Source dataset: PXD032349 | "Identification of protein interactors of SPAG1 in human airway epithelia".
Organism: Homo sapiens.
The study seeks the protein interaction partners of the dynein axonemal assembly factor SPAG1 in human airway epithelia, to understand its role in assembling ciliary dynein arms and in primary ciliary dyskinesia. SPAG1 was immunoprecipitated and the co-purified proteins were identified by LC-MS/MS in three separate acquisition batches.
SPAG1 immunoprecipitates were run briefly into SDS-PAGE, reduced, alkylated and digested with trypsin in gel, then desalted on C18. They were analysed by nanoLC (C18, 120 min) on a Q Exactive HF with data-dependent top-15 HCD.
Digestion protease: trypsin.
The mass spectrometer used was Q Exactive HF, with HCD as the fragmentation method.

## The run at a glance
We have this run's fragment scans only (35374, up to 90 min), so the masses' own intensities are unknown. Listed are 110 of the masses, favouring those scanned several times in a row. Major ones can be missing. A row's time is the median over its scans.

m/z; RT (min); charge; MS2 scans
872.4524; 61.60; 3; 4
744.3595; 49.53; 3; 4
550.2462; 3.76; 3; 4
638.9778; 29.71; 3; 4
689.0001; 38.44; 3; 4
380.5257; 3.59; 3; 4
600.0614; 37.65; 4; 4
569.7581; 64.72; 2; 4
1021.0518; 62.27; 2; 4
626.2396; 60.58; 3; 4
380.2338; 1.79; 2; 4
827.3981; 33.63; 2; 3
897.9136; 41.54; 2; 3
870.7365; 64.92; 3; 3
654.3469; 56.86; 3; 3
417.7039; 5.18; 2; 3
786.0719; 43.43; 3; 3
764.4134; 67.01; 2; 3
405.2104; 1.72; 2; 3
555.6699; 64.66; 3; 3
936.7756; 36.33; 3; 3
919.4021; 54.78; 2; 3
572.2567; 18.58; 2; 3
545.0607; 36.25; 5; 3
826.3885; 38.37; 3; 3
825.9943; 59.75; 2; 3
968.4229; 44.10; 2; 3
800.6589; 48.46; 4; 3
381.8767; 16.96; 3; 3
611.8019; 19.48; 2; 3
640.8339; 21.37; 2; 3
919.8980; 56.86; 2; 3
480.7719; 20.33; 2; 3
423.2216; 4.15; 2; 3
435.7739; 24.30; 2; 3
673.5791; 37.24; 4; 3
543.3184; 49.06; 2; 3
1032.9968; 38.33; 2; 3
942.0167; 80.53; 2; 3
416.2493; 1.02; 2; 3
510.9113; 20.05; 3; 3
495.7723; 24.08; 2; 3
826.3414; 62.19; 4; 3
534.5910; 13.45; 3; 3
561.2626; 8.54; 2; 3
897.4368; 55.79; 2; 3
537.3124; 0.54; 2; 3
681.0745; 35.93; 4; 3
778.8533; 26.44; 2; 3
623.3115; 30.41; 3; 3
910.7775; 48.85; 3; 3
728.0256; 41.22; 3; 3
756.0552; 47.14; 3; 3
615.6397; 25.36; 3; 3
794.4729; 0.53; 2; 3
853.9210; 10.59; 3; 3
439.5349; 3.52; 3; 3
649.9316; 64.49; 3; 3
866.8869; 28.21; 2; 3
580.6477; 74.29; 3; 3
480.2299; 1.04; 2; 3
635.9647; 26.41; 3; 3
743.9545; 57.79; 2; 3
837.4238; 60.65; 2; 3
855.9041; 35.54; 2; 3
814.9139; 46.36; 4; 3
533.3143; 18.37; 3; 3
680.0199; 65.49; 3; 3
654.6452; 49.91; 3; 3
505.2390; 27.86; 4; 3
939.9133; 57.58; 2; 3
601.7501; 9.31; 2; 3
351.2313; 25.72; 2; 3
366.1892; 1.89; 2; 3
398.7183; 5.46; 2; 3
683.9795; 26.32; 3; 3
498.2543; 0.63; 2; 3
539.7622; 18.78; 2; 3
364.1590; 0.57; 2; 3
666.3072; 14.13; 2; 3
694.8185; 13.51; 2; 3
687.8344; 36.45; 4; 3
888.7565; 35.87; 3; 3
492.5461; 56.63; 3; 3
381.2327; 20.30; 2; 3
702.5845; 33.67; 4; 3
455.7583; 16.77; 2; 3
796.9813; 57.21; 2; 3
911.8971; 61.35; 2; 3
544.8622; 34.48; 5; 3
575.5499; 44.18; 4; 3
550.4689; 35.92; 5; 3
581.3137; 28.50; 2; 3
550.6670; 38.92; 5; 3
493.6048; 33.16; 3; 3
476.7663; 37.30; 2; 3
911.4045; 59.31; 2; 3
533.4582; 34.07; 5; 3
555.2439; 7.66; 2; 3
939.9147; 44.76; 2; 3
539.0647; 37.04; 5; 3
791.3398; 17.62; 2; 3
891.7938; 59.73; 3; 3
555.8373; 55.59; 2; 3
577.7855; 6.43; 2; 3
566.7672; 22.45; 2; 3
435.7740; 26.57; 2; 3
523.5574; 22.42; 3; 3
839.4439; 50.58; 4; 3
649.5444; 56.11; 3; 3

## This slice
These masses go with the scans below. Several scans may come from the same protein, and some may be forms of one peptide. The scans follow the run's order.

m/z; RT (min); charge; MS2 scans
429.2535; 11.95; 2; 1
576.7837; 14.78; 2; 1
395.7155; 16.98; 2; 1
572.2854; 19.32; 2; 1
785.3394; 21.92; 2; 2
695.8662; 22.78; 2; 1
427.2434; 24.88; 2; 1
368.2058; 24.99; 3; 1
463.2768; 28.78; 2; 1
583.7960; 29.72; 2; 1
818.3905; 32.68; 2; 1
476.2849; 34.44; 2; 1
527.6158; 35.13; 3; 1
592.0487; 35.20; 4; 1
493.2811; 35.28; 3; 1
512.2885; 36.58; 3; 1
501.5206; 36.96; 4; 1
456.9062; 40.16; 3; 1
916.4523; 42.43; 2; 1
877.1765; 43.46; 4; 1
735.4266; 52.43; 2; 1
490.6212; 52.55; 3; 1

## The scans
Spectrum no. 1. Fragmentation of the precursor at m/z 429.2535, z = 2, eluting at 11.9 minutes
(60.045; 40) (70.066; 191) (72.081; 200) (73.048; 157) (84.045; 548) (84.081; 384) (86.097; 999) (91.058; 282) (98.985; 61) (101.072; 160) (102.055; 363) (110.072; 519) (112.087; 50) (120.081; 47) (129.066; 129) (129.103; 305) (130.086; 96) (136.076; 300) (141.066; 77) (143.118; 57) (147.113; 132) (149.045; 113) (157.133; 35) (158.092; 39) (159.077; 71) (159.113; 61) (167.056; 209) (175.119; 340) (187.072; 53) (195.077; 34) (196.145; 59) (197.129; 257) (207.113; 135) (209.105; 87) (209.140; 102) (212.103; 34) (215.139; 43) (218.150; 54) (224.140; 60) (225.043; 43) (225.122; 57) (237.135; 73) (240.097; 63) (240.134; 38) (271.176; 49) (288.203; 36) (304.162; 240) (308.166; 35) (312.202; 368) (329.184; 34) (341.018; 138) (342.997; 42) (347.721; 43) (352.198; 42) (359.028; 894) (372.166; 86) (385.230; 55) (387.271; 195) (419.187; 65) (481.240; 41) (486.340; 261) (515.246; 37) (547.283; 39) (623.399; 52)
Matched peaks:
ion	m/z
imm(V)	72.081
imm(L/I)	86.097
imm(H)	110.072
imm(R-NH3)	112.087
imm(Y)	136.076
y1-NH3	158.092
y1	175.119
a2	207.113
y2-NH3	271.176
y2	288.203
y5^2	312.202
y6^2	347.721
b3	372.166
y3	387.271
y4	486.340
y5	623.399
Hits:
#1 YAHVVLR [almost certain]

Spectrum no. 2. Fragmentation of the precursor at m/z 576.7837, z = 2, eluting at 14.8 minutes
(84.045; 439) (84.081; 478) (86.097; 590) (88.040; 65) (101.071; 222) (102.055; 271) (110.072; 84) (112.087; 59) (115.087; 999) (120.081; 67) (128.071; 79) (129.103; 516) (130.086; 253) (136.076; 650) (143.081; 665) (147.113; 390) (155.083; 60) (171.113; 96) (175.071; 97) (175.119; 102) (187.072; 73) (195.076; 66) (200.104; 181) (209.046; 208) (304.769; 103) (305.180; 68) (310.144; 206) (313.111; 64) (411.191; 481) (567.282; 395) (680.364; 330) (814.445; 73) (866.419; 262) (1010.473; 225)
Matched peaks:
ion	m/z
imm(E-H2O)	84.045
imm(K-NH3)	84.081
imm(L/I)	86.097
imm(E)	102.055
a2	115.087
y1-H2O	129.103
y1-NH3	130.086
b2	143.081
y1	147.113
internal LG	171.113
internal GE	187.072
b3	200.104
y2	310.144
y3	411.191
y5	567.282
y6	680.364
y8	866.419
y10	1010.473
Hits:
#1 AAGSGELGVTM[+31.9898]K [highly likely]

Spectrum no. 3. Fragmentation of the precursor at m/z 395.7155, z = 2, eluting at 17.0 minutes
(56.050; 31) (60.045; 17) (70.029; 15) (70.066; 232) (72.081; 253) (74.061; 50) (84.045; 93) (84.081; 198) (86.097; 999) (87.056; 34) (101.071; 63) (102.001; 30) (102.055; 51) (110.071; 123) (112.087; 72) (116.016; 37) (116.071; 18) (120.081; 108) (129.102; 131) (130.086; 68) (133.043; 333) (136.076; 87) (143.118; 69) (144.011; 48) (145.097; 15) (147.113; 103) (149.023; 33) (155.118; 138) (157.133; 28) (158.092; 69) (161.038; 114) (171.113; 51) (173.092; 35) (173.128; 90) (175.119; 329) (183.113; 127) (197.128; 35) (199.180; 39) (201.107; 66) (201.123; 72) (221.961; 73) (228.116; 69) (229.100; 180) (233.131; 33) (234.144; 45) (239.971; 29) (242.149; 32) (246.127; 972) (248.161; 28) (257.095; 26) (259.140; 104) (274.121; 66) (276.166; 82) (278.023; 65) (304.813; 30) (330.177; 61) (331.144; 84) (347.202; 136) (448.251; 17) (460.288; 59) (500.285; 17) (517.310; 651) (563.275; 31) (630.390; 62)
Matched peaks:
ion	m/z
imm(T)	74.061
imm(L/I)	86.097
imm(R-NH3)	112.087
a1	133.043
internal LG-CO	143.118
internal AT-CO	145.097
y1-NH3	158.092
internal LG	171.113
internal AT	173.092
y1	175.119
internal GLA	242.149
a2	246.127
y2-NH3	259.140
b2	274.121
y2	276.166
y3-NH3	330.177
b3	331.144
y3	347.202
y4	460.288
y5-NH3	500.285
y5	517.310
y6	630.390
Hits:
#1 C[+57.0215]LGLATR [almost certain]

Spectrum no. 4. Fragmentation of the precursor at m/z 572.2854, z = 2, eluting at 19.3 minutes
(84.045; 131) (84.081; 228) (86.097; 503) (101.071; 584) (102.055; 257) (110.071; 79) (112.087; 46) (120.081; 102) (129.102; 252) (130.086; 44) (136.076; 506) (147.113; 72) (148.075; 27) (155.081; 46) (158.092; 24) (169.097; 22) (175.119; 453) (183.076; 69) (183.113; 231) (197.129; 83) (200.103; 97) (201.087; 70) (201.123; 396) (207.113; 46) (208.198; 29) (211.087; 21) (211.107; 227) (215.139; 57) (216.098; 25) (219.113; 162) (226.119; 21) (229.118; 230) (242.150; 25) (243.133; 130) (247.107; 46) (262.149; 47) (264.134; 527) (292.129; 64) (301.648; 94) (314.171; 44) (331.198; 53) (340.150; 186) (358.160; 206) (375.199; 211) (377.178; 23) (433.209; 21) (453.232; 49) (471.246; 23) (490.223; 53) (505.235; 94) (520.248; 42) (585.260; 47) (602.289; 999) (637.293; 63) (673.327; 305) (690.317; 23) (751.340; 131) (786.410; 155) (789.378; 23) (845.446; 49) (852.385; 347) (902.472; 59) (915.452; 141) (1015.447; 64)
Matched peaks:
ion	m/z
imm(E-H2O)	84.045
imm(L/I)	86.097
a1	102.055
imm(R-NH3)	112.087
internal PG	155.081
y1-NH3	158.092
internal AP	169.097
y1	175.119
a2	201.123
b2-H2O	211.107
internal EL-CO	215.139
internal GAS	216.098
internal APG	226.119
b2	229.118
internal EL	243.133
y6^2	301.648
internal ELA	314.171
b3-H2O	340.150
b3	358.160
y3	377.178
b4-H2O	453.232
b4	471.246
y5	505.235
y6-NH3	585.260
y6	602.289
y7	673.327
y8	786.410
y9	915.452
Hits:
#1 EVELAPGASDR [almost certain]

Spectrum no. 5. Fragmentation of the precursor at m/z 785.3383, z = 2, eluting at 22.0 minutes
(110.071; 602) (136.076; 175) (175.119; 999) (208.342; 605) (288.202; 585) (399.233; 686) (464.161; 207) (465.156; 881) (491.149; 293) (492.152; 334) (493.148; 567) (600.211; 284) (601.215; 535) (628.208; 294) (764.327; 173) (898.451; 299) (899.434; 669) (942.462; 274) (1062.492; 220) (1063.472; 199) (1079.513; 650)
Matched peaks: no assignments
Hits: no reliable match

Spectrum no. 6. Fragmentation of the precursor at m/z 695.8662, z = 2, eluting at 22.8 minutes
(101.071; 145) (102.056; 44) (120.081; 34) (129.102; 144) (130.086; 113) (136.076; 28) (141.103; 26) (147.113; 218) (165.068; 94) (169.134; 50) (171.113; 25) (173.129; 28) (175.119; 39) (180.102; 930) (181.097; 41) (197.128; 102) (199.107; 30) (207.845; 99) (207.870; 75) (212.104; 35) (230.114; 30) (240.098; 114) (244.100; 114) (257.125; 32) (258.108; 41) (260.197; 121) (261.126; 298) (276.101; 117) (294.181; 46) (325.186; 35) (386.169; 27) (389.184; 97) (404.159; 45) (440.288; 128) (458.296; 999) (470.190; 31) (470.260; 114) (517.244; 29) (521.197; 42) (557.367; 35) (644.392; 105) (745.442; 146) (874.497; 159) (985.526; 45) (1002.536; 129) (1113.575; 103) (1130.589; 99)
Matched peaks:
ion	m/z
imm(Q)	101.071
imm(E)	102.056
y1-H2O	129.102
y1-NH3	130.086
y1	147.113
internal PT-CO	171.113
internal PT-H2O	181.097
b2-CH4SO	197.128
internal PT	199.107
internal QE-CO	230.114
internal QE-H2O	240.098
internal QQ	257.125
internal QE	258.108
y2	260.197
b2	261.126
internal M[+15.9949]Q	276.101
b3-CH4SO	325.186
internal QQE	386.169
b3	389.184
internal M[+15.9949]QQ	404.159
y4-H2O	440.288
y4	458.296
b4	517.244
y5	557.367
y6	644.392
y7	745.442
y8	874.497
y9-NH3	985.526
y9	1002.536
y10-NH3	1113.575
y10	1130.589
Hits:
#1 IM[+15.9949]QQETSVPTLK [almost certain]

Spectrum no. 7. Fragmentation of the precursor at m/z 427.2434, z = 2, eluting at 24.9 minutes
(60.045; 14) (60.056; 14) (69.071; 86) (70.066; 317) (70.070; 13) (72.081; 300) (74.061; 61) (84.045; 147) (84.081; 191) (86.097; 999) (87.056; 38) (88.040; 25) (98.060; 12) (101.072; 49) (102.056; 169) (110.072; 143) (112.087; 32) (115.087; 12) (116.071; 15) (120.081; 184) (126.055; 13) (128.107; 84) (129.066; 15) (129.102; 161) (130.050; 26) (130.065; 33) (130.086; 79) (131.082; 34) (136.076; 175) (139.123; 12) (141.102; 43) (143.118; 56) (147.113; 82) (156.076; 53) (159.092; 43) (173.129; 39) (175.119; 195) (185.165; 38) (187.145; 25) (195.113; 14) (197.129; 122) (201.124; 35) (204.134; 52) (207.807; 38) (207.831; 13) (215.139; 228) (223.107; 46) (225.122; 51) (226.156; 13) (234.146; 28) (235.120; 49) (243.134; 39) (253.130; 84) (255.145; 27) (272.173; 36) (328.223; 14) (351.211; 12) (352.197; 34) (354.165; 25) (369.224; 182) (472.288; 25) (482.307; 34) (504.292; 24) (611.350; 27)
Matched peaks:
ion	m/z
imm(P)	70.066
imm(E-H2O)	84.045
imm(L/I)	86.097
a1	102.056
imm(R-NH3)	112.087
y1	175.119
internal PP	195.113
a2	215.139
b2-H2O	225.122
b2	243.134
y2-NH3	255.145
y2	272.173
y3-H2O	351.211
y3-NH3	352.197
b3-H2O	354.165
y3	369.224
y4	482.307
y5	611.350
Hits:
#1 ELEIPPR [almost certain]

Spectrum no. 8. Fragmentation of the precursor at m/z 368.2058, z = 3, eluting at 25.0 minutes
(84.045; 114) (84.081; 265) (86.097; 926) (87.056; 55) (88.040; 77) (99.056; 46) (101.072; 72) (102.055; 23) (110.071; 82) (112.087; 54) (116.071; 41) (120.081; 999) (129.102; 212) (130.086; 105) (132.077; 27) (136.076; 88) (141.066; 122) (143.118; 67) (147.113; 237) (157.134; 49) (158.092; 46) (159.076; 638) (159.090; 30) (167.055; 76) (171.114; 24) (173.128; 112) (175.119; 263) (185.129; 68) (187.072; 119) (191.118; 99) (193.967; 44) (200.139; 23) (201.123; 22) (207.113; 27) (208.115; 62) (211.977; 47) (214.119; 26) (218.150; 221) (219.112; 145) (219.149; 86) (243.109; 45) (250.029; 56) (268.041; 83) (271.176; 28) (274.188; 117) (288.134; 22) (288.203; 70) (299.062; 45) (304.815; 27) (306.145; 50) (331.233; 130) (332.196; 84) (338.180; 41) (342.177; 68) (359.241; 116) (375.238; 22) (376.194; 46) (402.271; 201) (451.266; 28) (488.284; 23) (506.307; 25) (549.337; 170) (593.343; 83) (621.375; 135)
Matched peaks:
ion	m/z
imm(Q-NH3)	84.045
imm(L/I)	86.097
imm(N)	87.056
imm(Q)	101.072
imm(R-NH3)	112.087
imm(F)	120.081
y1-NH3	158.092
y1	175.119
b2	214.119
y2-NH3	271.176
internal ASF-H2O	288.134
y2	288.203
internal ASF	306.145
internal FAI	332.196
b3	342.177
y3	359.241
y4	506.307
y5	593.343
Hits:
#1 VNQPASFAIR [almost certain]

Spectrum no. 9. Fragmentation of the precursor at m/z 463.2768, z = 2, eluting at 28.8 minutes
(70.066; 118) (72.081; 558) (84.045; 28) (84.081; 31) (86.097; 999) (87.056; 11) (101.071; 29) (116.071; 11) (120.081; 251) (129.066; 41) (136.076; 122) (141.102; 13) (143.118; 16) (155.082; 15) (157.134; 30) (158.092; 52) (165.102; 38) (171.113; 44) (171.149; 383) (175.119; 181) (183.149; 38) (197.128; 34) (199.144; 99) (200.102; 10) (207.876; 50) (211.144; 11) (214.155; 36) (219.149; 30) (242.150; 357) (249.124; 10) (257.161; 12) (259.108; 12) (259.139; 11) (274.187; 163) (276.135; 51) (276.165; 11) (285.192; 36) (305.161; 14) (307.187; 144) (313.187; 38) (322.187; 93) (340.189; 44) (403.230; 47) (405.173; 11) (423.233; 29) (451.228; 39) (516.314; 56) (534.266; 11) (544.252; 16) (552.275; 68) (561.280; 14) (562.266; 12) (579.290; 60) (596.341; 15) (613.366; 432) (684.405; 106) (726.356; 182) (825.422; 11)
Matched peaks:
ion	m/z
imm(P)	70.066
imm(V)	72.081
imm(E-H2O)	84.045
imm(L/I)	86.097
a2	101.071
b2	129.066
internal GL-CO	143.118
y1-NH3	158.092
internal GL	171.113
y1	175.119
internal PL-CO	183.149
internal PL	211.144
a3	214.155
b3	242.150
y2-NH3	257.161
y2	274.187
a4	285.192
y5^2	307.187
b4	313.187
internal PLE	340.189
y3	403.230
y4	516.314
y5-NH3	596.341
y5	613.366
y6	684.405
Hits:
#1 AGLAPLEVR [almost certain]
Probably mixed in: VVFQEFR [z=2] - b2 199.144, y2 322.187, y3 451.228, y4 579.290, y5 726.356, y6 825.422

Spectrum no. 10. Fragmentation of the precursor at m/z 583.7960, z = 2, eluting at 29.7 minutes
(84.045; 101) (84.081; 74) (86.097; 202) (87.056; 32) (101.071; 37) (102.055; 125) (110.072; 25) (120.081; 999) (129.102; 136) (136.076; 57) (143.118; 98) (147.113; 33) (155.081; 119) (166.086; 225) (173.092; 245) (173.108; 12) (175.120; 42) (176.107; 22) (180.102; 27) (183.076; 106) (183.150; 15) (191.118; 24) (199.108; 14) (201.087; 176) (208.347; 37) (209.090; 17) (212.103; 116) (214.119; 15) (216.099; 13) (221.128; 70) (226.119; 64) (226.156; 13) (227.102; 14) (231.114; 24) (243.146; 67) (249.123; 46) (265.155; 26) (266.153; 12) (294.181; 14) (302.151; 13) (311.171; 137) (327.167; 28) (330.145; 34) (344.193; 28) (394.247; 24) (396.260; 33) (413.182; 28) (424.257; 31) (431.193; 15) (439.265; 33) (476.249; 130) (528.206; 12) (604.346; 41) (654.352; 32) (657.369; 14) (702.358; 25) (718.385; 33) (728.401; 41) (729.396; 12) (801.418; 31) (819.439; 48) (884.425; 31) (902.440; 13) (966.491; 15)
Matched peaks:
ion	m/z
imm(E-H2O)	84.045
imm(K-NH3)	84.081
imm(N)	87.056
a1	102.055
imm(F)	120.081
y1	166.086
a2	173.092
b2-H2O	183.076
b2	201.087
internal PN	212.103
internal NV	214.119
internal TN	216.099
internal FT-CO	221.128
internal KP	226.156
internal FT-H2O	231.114
internal NK	243.146
internal FT	249.123
y2	265.155
internal PNV	311.171
b3-H2O	330.145
internal TNK	344.193
b4-H2O	431.193
internal KPNV	439.265
y4	476.249
y5	604.346
y6	718.385
y7-H2O	801.418
y7	819.439
b8-H2O	884.425
b8	902.440
Hits:
#1 EAFTNKPNVF [almost certain]

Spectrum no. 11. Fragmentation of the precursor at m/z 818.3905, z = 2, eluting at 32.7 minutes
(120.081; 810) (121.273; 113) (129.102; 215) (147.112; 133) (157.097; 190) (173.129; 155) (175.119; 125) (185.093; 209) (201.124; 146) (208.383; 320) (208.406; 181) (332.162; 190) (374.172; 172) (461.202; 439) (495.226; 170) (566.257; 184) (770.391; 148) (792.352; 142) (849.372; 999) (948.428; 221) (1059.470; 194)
Matched peaks:
ion	m/z
imm(F)	120.081
y1-H2O	129.102
y1	147.112
a2	157.097
b2	185.093
b3	332.162
internal PFE	374.172
b4	461.202
y4	495.226
y5	566.257
y7	792.352
y8	849.372
y10-NH3	1059.470
Hits:
#1 SPFEVQVGPEAGM[+31.9898]QK [highly likely]

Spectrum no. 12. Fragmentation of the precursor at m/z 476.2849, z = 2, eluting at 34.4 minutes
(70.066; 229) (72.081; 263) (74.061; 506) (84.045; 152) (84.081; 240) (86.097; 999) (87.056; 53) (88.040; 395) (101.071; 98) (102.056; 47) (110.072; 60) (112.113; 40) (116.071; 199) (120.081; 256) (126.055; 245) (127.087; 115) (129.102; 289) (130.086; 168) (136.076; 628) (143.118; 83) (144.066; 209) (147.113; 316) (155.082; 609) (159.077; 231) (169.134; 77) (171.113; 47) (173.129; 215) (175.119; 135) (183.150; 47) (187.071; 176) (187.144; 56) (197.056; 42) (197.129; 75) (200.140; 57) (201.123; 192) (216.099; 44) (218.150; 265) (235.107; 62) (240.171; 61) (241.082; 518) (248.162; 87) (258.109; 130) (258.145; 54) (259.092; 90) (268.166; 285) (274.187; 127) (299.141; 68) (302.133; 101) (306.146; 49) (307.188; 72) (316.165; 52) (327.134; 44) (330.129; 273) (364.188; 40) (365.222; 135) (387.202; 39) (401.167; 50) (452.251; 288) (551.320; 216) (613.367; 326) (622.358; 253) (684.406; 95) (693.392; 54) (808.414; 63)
Compared with scan 9, the neutral mass is about 26.02 Da heavier. Shared peaks include scan 9's y1, y2, y5, y5^2 and y6. Moved by the same mass: scan 9's b2 to 155.082, b3 to 268.166.
Matched peaks:
ion	m/z
imm(P)	70.066
imm(V)	72.081
imm(E-H2O)	84.045
imm(L/I)	86.097
imm(E)	102.056
a2	127.087
b2	155.082
y1	175.119
a3	240.171
b3	268.166
y2	274.187
y5^2	307.188
y5	613.367
y6	684.406
Hits:
#1 [+26.0157]-AGLAPLEVR [more likely than not]

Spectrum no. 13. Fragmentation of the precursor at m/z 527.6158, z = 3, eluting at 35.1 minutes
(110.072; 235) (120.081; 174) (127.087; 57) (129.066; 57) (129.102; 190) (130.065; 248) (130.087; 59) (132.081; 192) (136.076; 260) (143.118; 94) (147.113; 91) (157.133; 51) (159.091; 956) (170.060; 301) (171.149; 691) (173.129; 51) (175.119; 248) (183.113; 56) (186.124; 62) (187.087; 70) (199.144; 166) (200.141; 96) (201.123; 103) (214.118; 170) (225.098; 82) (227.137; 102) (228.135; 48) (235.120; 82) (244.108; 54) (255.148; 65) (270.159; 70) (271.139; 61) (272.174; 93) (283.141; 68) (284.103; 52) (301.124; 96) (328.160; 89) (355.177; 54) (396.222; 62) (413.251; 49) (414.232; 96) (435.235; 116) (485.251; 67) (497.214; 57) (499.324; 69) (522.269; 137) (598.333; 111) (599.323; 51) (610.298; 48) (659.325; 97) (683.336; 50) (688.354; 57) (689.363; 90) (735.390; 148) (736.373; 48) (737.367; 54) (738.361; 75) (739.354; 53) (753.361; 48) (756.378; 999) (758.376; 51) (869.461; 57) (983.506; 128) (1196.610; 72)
Matched peaks:
ion	m/z
imm(H)	110.072
imm(Y)	136.076
imm(W)	159.091
a2	171.149
y1	175.119
internal VN-CO	186.124
b2	199.144
internal NI-CO	200.141
internal VN	214.118
internal HS	225.098
internal NI	228.135
internal PH	235.120
internal WG	244.108
internal GVN	271.139
internal GGVN	328.160
y3	435.235
y4	522.269
b6	598.333
y5	659.325
y12-NH3^2	683.336
y6-H2O	738.361
y6-NH3	739.354
y6	756.378
y7	869.461
y8	983.506
y11	1196.610
Hits:
#1 VVWGGVNIPHSPYR [almost certain]

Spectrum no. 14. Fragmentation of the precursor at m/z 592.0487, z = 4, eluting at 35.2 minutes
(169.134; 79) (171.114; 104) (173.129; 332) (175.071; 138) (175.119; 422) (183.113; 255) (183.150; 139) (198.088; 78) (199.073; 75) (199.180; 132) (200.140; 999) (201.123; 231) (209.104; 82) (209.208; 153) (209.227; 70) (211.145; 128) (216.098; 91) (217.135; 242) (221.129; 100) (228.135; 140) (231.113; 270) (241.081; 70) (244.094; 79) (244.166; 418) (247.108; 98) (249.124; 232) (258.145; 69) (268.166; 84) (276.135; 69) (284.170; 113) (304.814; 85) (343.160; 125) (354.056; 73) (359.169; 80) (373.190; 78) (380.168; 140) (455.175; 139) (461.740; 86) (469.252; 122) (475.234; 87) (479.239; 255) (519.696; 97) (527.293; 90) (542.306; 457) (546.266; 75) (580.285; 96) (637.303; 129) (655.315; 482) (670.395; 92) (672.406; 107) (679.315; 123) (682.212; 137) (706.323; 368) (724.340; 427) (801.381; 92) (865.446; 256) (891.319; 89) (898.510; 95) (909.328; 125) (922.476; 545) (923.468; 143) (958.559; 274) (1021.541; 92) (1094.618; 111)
Matched peaks:
ion	m/z
b4-H2O^2	231.113
internal GEG	244.094
internal VTG	258.145
internal GPL	268.166
y2	284.170
internal TGSP	343.160
internal PFQ	373.190
b3	380.168
y10^2	461.740
y5	469.252
b4	479.239
b5	580.285
b6	637.303
y7	655.315
b7-H2O	706.323
b7	724.340
y9	865.446
y10	922.476
y11	1021.541
Hits:
#1 [+57.0215]-GQHVTGSPFQFTVGPLGEGGAHK [about even]
#2 GQH[+57.0215]VTGSPFQFTVGPLGEGGAHK [less likely]
The peaks do not settle the modification site.

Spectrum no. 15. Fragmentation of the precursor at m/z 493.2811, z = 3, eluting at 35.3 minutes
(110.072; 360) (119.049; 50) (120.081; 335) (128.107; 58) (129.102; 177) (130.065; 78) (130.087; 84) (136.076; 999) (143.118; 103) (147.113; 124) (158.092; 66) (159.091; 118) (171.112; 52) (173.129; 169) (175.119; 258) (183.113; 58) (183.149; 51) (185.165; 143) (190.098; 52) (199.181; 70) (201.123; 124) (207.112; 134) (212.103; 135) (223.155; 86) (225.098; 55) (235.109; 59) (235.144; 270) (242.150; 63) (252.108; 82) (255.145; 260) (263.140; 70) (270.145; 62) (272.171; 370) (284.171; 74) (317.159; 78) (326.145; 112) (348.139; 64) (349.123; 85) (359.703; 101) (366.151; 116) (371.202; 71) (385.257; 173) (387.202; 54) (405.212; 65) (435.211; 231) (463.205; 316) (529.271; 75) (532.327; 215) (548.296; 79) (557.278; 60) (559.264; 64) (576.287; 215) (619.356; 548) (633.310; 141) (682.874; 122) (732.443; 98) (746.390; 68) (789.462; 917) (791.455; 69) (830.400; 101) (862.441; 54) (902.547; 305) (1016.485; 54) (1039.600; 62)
Matched peaks:
ion	m/z
imm(H)	110.072
imm(F)	120.081
internal IG-CO	143.118
y1-NH3	158.092
internal IG	171.112
internal IS-CO	173.129
y1	175.119
internal IS-H2O	183.113
a2	183.149
internal IS	201.123
internal SF-CO	207.112
internal PN	212.103
internal SF	235.109
internal NH	252.108
y2-NH3	255.145
y2	272.171
internal PNN	326.145
internal NNH	366.151
y3	385.257
internal GISF	405.212
internal PNNH	463.205
y4	532.327
a5	548.296
b5-NH3	559.264
b5	576.287
y5	619.356
internal PNNHIG	633.310
y12^2	682.874
y6	732.443
b7	746.390
y7	789.462
y8	902.547
y9	1039.600
Hits:
#1 LPNNHIGISFIPR [almost certain]

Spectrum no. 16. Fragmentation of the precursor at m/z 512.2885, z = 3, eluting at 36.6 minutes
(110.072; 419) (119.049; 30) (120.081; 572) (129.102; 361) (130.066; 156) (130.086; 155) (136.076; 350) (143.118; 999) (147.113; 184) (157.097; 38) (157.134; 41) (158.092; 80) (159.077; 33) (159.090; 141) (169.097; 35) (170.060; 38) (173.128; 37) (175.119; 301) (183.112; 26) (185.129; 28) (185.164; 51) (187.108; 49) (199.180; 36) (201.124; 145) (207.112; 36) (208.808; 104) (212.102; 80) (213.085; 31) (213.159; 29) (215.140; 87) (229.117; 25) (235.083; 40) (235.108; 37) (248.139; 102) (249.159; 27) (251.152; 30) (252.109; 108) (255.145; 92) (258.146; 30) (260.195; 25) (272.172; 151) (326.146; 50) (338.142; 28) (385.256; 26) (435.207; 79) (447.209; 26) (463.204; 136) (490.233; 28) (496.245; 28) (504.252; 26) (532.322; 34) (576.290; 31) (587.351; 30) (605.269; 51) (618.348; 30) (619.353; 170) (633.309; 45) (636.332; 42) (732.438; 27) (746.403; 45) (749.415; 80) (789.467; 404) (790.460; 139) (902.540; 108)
Against scan 15, the neutral mass is about 57.02 Da heavier. Shared peaks include that scan's y1, y2, y3, y4, y5, y6, y7 and y8. Moved by the same mass: scan 15's b5 to 633.309.
Matched peaks:
ion	m/z
imm(H)	110.072
imm(F)	120.081
a1	143.118
y1-NH3	158.092
internal IS-CO	173.128
y1	175.119
internal IS-H2O	183.112
internal IS	201.124
internal SF-CO	207.112
internal PN	212.102
internal SF	235.108
internal HI	251.152
internal NH	252.109
y2-NH3	255.145
internal GIS	258.146
y2	272.172
internal PNN	326.146
y3	385.256
internal PNNH	463.204
b4	496.245
y4	532.322
internal PNNHI	576.290
y5	619.353
b5	633.309
y6	732.438
b6	746.403
y7	789.467
y8	902.540
Hits:
#1 [+57.0215]-LPNNHIGISFIPR [more likely than not]

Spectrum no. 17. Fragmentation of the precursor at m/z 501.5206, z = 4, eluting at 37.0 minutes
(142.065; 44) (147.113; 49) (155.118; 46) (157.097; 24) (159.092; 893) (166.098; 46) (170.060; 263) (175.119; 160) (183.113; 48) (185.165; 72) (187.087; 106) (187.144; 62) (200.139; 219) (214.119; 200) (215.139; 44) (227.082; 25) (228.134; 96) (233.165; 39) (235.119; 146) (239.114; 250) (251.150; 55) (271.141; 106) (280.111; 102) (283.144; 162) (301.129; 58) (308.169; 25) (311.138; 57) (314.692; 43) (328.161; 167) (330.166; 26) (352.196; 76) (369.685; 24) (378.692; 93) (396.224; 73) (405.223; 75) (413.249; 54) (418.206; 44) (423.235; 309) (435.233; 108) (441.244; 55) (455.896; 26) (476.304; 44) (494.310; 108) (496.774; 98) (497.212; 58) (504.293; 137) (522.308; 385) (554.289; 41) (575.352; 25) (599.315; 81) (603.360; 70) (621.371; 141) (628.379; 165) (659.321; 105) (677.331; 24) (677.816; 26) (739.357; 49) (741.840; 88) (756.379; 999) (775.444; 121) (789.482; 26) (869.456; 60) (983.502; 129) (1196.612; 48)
Compared with scan 13, this peptide measures about 422.23 Da heavier. Recurring here: that scan's y1, y3, y5, y6, y7, y8 and y11. Shifted by that mass: that scan's b2 to 621.371 (b6 here).
Matched peaks:
ion	m/z
internal GV	157.097
imm(W)	159.092
y1	175.119
internal TI-CO	187.144
internal NI-CO	200.139
internal VN	214.119
internal TI	215.139
internal NI	228.134
internal PH	235.119
b2	239.114
internal GVN	271.141
internal WGG	301.129
internal GGVN	328.161
y5^2	330.166
b3	352.196
y6-H2O^2	369.685
y6^2	378.692
b4-H2O	405.223
y3-NH3	418.206
b4	423.235
y3	435.233
a5	494.310
b5-H2O	504.293
b5	522.308
b6-H2O	603.360
b6	621.371
y5	659.321
y6-NH3	739.357
y6	756.379
y7	869.456
y8	983.502
y11	1196.612
Hits:
#1 HTIAVVWGGVNIPHSPYR [almost certain]

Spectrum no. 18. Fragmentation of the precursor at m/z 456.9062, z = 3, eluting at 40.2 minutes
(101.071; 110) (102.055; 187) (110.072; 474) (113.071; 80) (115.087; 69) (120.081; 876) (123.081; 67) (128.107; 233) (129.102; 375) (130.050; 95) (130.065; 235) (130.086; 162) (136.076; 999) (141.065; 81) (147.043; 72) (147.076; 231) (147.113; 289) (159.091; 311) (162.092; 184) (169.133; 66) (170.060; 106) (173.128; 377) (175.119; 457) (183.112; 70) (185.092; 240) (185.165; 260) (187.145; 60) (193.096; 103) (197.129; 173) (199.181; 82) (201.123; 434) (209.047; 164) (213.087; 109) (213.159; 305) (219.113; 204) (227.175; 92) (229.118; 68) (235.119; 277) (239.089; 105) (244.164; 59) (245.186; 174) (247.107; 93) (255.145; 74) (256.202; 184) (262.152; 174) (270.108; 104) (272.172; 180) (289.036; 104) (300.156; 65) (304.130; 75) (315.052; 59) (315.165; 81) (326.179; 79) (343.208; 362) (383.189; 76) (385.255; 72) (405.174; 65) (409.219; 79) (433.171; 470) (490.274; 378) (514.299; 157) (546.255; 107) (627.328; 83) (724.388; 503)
Matched peaks:
ion	m/z
imm(E)	102.055
imm(H)	110.072
imm(F)	120.081
imm(Y)	136.076
a1	162.092
internal VP-CO	169.133
y1	175.119
internal LV-CO	185.165
internal VP	197.129
internal LV	213.159
a2	219.113
internal PH	235.119
b2	247.107
internal GEL	300.156
b3	304.130
y3-NH3	326.179
y3	343.208
a4	405.174
b4	433.171
y4	490.274
b5	546.255
y6	724.388
Hits:
#1 [+26.0157]-YGGELVPHFPAR [highly likely]

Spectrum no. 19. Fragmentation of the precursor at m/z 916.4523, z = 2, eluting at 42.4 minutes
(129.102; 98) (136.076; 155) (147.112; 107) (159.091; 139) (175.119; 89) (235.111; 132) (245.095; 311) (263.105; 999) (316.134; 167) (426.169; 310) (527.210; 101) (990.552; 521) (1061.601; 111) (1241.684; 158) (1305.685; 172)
Matched peaks:
ion	m/z
y1-H2O	129.102
imm(Y)	136.076
y1	147.112
a2	235.111
b2-H2O	245.095
b2	263.105
b3	426.169
b4	527.210
y9	990.552
y10	1061.601
y12-CH4SO	1241.684
y12	1305.685
Hits:
#1 VM[+31.9898]YTPM[+15.9949]APGNYLISVK [about even]

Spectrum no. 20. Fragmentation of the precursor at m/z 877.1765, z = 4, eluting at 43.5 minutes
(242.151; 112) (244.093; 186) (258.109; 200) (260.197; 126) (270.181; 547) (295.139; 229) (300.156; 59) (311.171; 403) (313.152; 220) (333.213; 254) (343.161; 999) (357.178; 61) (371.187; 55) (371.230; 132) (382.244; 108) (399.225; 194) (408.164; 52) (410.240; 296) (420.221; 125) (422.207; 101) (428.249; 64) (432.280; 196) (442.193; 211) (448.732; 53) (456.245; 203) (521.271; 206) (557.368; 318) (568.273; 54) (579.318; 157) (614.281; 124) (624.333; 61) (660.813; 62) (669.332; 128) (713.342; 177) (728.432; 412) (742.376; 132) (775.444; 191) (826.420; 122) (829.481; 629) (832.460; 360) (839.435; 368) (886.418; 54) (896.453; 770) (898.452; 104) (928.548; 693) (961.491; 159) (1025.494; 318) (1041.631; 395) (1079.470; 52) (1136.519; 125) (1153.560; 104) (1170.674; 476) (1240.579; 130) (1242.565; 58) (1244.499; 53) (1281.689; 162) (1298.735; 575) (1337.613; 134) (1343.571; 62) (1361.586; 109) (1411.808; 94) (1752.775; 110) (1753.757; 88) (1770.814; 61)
Matched peaks:
ion	m/z
b3	270.181
internal PSQ-H2O	295.139
internal PVN	311.171
internal PSQ	313.152
y3	333.213
a4	371.230
b4	399.225
internal PVNV	410.240
y7^2	420.221
y4	432.280
internal PSQE	442.193
y8^2	448.732
y10-H2O^2	568.273
y5	579.318
internal PVNVVD	624.333
y12-NH3^2	660.813
y12^2	669.332
y6	742.376
y8-CH4SO	832.460
y7	839.435
y8	896.453
y9	1025.494
y10-NH3	1136.519
y10	1153.560
y11	1240.579
y23^2	1242.565
Hits:
#1 GLVEPVNVVDNGDGTHTVTYTPSQEGPYM[+15.9949]VSVK [highly likely]
Probably mixed in: VDQIQEIVTGNPTVIK [z=2] - y2 260.197, b3 343.161, b4 456.245, y5 557.368, b6 713.342, y7 728.432, y8 829.481, y9 928.548, y10 1041.631, y11 1170.674, y12 1298.735, y13 1411.808

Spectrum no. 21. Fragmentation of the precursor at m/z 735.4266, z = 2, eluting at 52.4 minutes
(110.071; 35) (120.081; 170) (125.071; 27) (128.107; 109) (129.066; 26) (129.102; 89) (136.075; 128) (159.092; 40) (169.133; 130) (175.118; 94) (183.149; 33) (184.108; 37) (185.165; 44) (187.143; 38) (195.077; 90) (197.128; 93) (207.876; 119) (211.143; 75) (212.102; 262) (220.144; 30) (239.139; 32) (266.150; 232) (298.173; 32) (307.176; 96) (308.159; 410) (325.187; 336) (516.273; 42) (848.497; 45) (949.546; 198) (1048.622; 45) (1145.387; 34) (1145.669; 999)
Matched peaks:
ion	m/z
imm(F)	120.081
internal PV-CO	169.133
y1	175.118
internal PL-CO	183.149
a2	184.108
b2-NH3	195.077
internal PV	197.128
internal PL	211.143
b2	212.102
b3-H2O	307.176
b3-NH3	308.159
b3	325.187
y7	848.497
y8	949.546
y9	1048.622
y10	1145.669
Hits:
#1 NPLPVTLTNVVFR [almost certain]

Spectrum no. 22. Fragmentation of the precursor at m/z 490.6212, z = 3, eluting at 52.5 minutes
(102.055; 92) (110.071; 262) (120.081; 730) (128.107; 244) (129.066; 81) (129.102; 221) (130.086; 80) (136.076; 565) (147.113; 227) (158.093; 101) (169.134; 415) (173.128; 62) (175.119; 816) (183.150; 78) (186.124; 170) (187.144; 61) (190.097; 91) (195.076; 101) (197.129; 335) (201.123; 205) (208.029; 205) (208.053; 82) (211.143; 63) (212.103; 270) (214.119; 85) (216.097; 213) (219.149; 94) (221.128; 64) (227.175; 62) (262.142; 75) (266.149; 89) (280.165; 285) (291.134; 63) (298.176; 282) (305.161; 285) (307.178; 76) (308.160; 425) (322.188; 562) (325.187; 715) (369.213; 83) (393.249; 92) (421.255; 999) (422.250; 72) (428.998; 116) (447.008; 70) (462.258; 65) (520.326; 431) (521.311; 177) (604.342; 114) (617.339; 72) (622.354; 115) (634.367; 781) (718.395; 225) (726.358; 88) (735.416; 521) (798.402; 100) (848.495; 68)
The same neutral mass as scan 21, at another charge and at about the same time. The peaks in common include that scan's b2, b3, y1 and y7.
Matched peaks:
ion	m/z
imm(F)	120.081
y1-NH3	158.093
internal PV-CO	169.134
internal VT-CO	173.128
y1	175.119
internal PL-CO	183.150
internal NV-CO	186.124
b2-NH3	195.076
internal PV	197.129
internal VT	201.123
internal PL	211.143
b2	212.103
internal NV	214.119
internal TN	216.097
internal PVT-H2O	280.165
internal PVT	298.176
y2-NH3	305.161
b3-H2O	307.178
b3-NH3	308.160
y2	322.188
b3	325.187
y3	421.255
y4	520.326
b5	521.311
b6-H2O	604.342
y5-NH3	617.339
b6	622.354
y5	634.367
y6-NH3	718.395
y6	735.416
y7	848.495
Hits:
#1 NPLPVTLTNVVFR [almost certain]

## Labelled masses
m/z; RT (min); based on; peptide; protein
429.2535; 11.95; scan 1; YAHVVLR; RPS18
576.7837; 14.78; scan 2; AAGSGELGVTM[+31.9898]K; FLNB
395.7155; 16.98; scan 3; C[+57.0215]LGLATR; TGM1 (or a close relative)
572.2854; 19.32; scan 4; EVELAPGASDR; TGM1
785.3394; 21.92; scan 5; unknown; -
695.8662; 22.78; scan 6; IM[+15.9949]QQETSVPTLK; NUFIP2
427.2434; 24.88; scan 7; ELEIPPR; LAD1
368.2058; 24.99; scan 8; VNQPASFAIR; FLNB
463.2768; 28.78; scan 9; AGLAPLEVR; FLNB
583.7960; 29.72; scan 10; EAFTNKPNVF; FLNB
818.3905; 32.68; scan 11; SPFEVQVGPEAGM[+31.9898]QK; FLNB
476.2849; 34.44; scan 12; [+26.0157]-AGLAPLEVR (uncertain); FLNB, if the peptide is right
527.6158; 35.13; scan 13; VVWGGVNIPHSPYR; FLNB
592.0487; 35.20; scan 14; [+57.0215]-GQHVTGSPFQFTVGPLGEGGAHK (only a guess); FLNB, if the peptide is right
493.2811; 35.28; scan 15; LPNNHIGISFIPR; FLNB
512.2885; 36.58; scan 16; [+57.0215]-LPNNHIGISFIPR (uncertain); FLNB, if the peptide is right
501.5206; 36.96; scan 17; HTIAVVWGGVNIPHSPYR; FLNB
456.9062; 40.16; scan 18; [+26.0157]-YGGELVPHFPAR; FLNB
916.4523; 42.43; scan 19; VM[+31.9898]YTPM[+15.9949]APGNYLISVK (only a guess); FLNB, if the peptide is right
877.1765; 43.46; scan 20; GLVEPVNVVDNGDGTHTVTYTPSQEGPYM[+15.9949]VSVK; FLNB
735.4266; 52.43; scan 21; NPLPVTLTNVVFR; TGM1
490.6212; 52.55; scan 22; NPLPVTLTNVVFR; TGM1

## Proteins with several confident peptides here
- Scans 2, 8, 9, 10, 11, 13, 15, 17, 18 and 20: 10 peptides of Filamin-B (FLNB, O75369). These scans cover residues 481-492, 537-551, 716-733, 1208-1219, 1340-1349, 1450-1458, 1464-1496, 1957-1969 and 2302-2311 of its 2602 residues. Scans 12, 14, 16 and 19 may belong here too.
- Scans 3, 4, 21 and 22: 3 peptides of Protein-glutamine gamma-glutamyltransferase K (TGM1, P22735). These scans cover residues 390-396, 635-645 and 715-727 of its 817 residues. 1 of the peptides could also come from a close relative.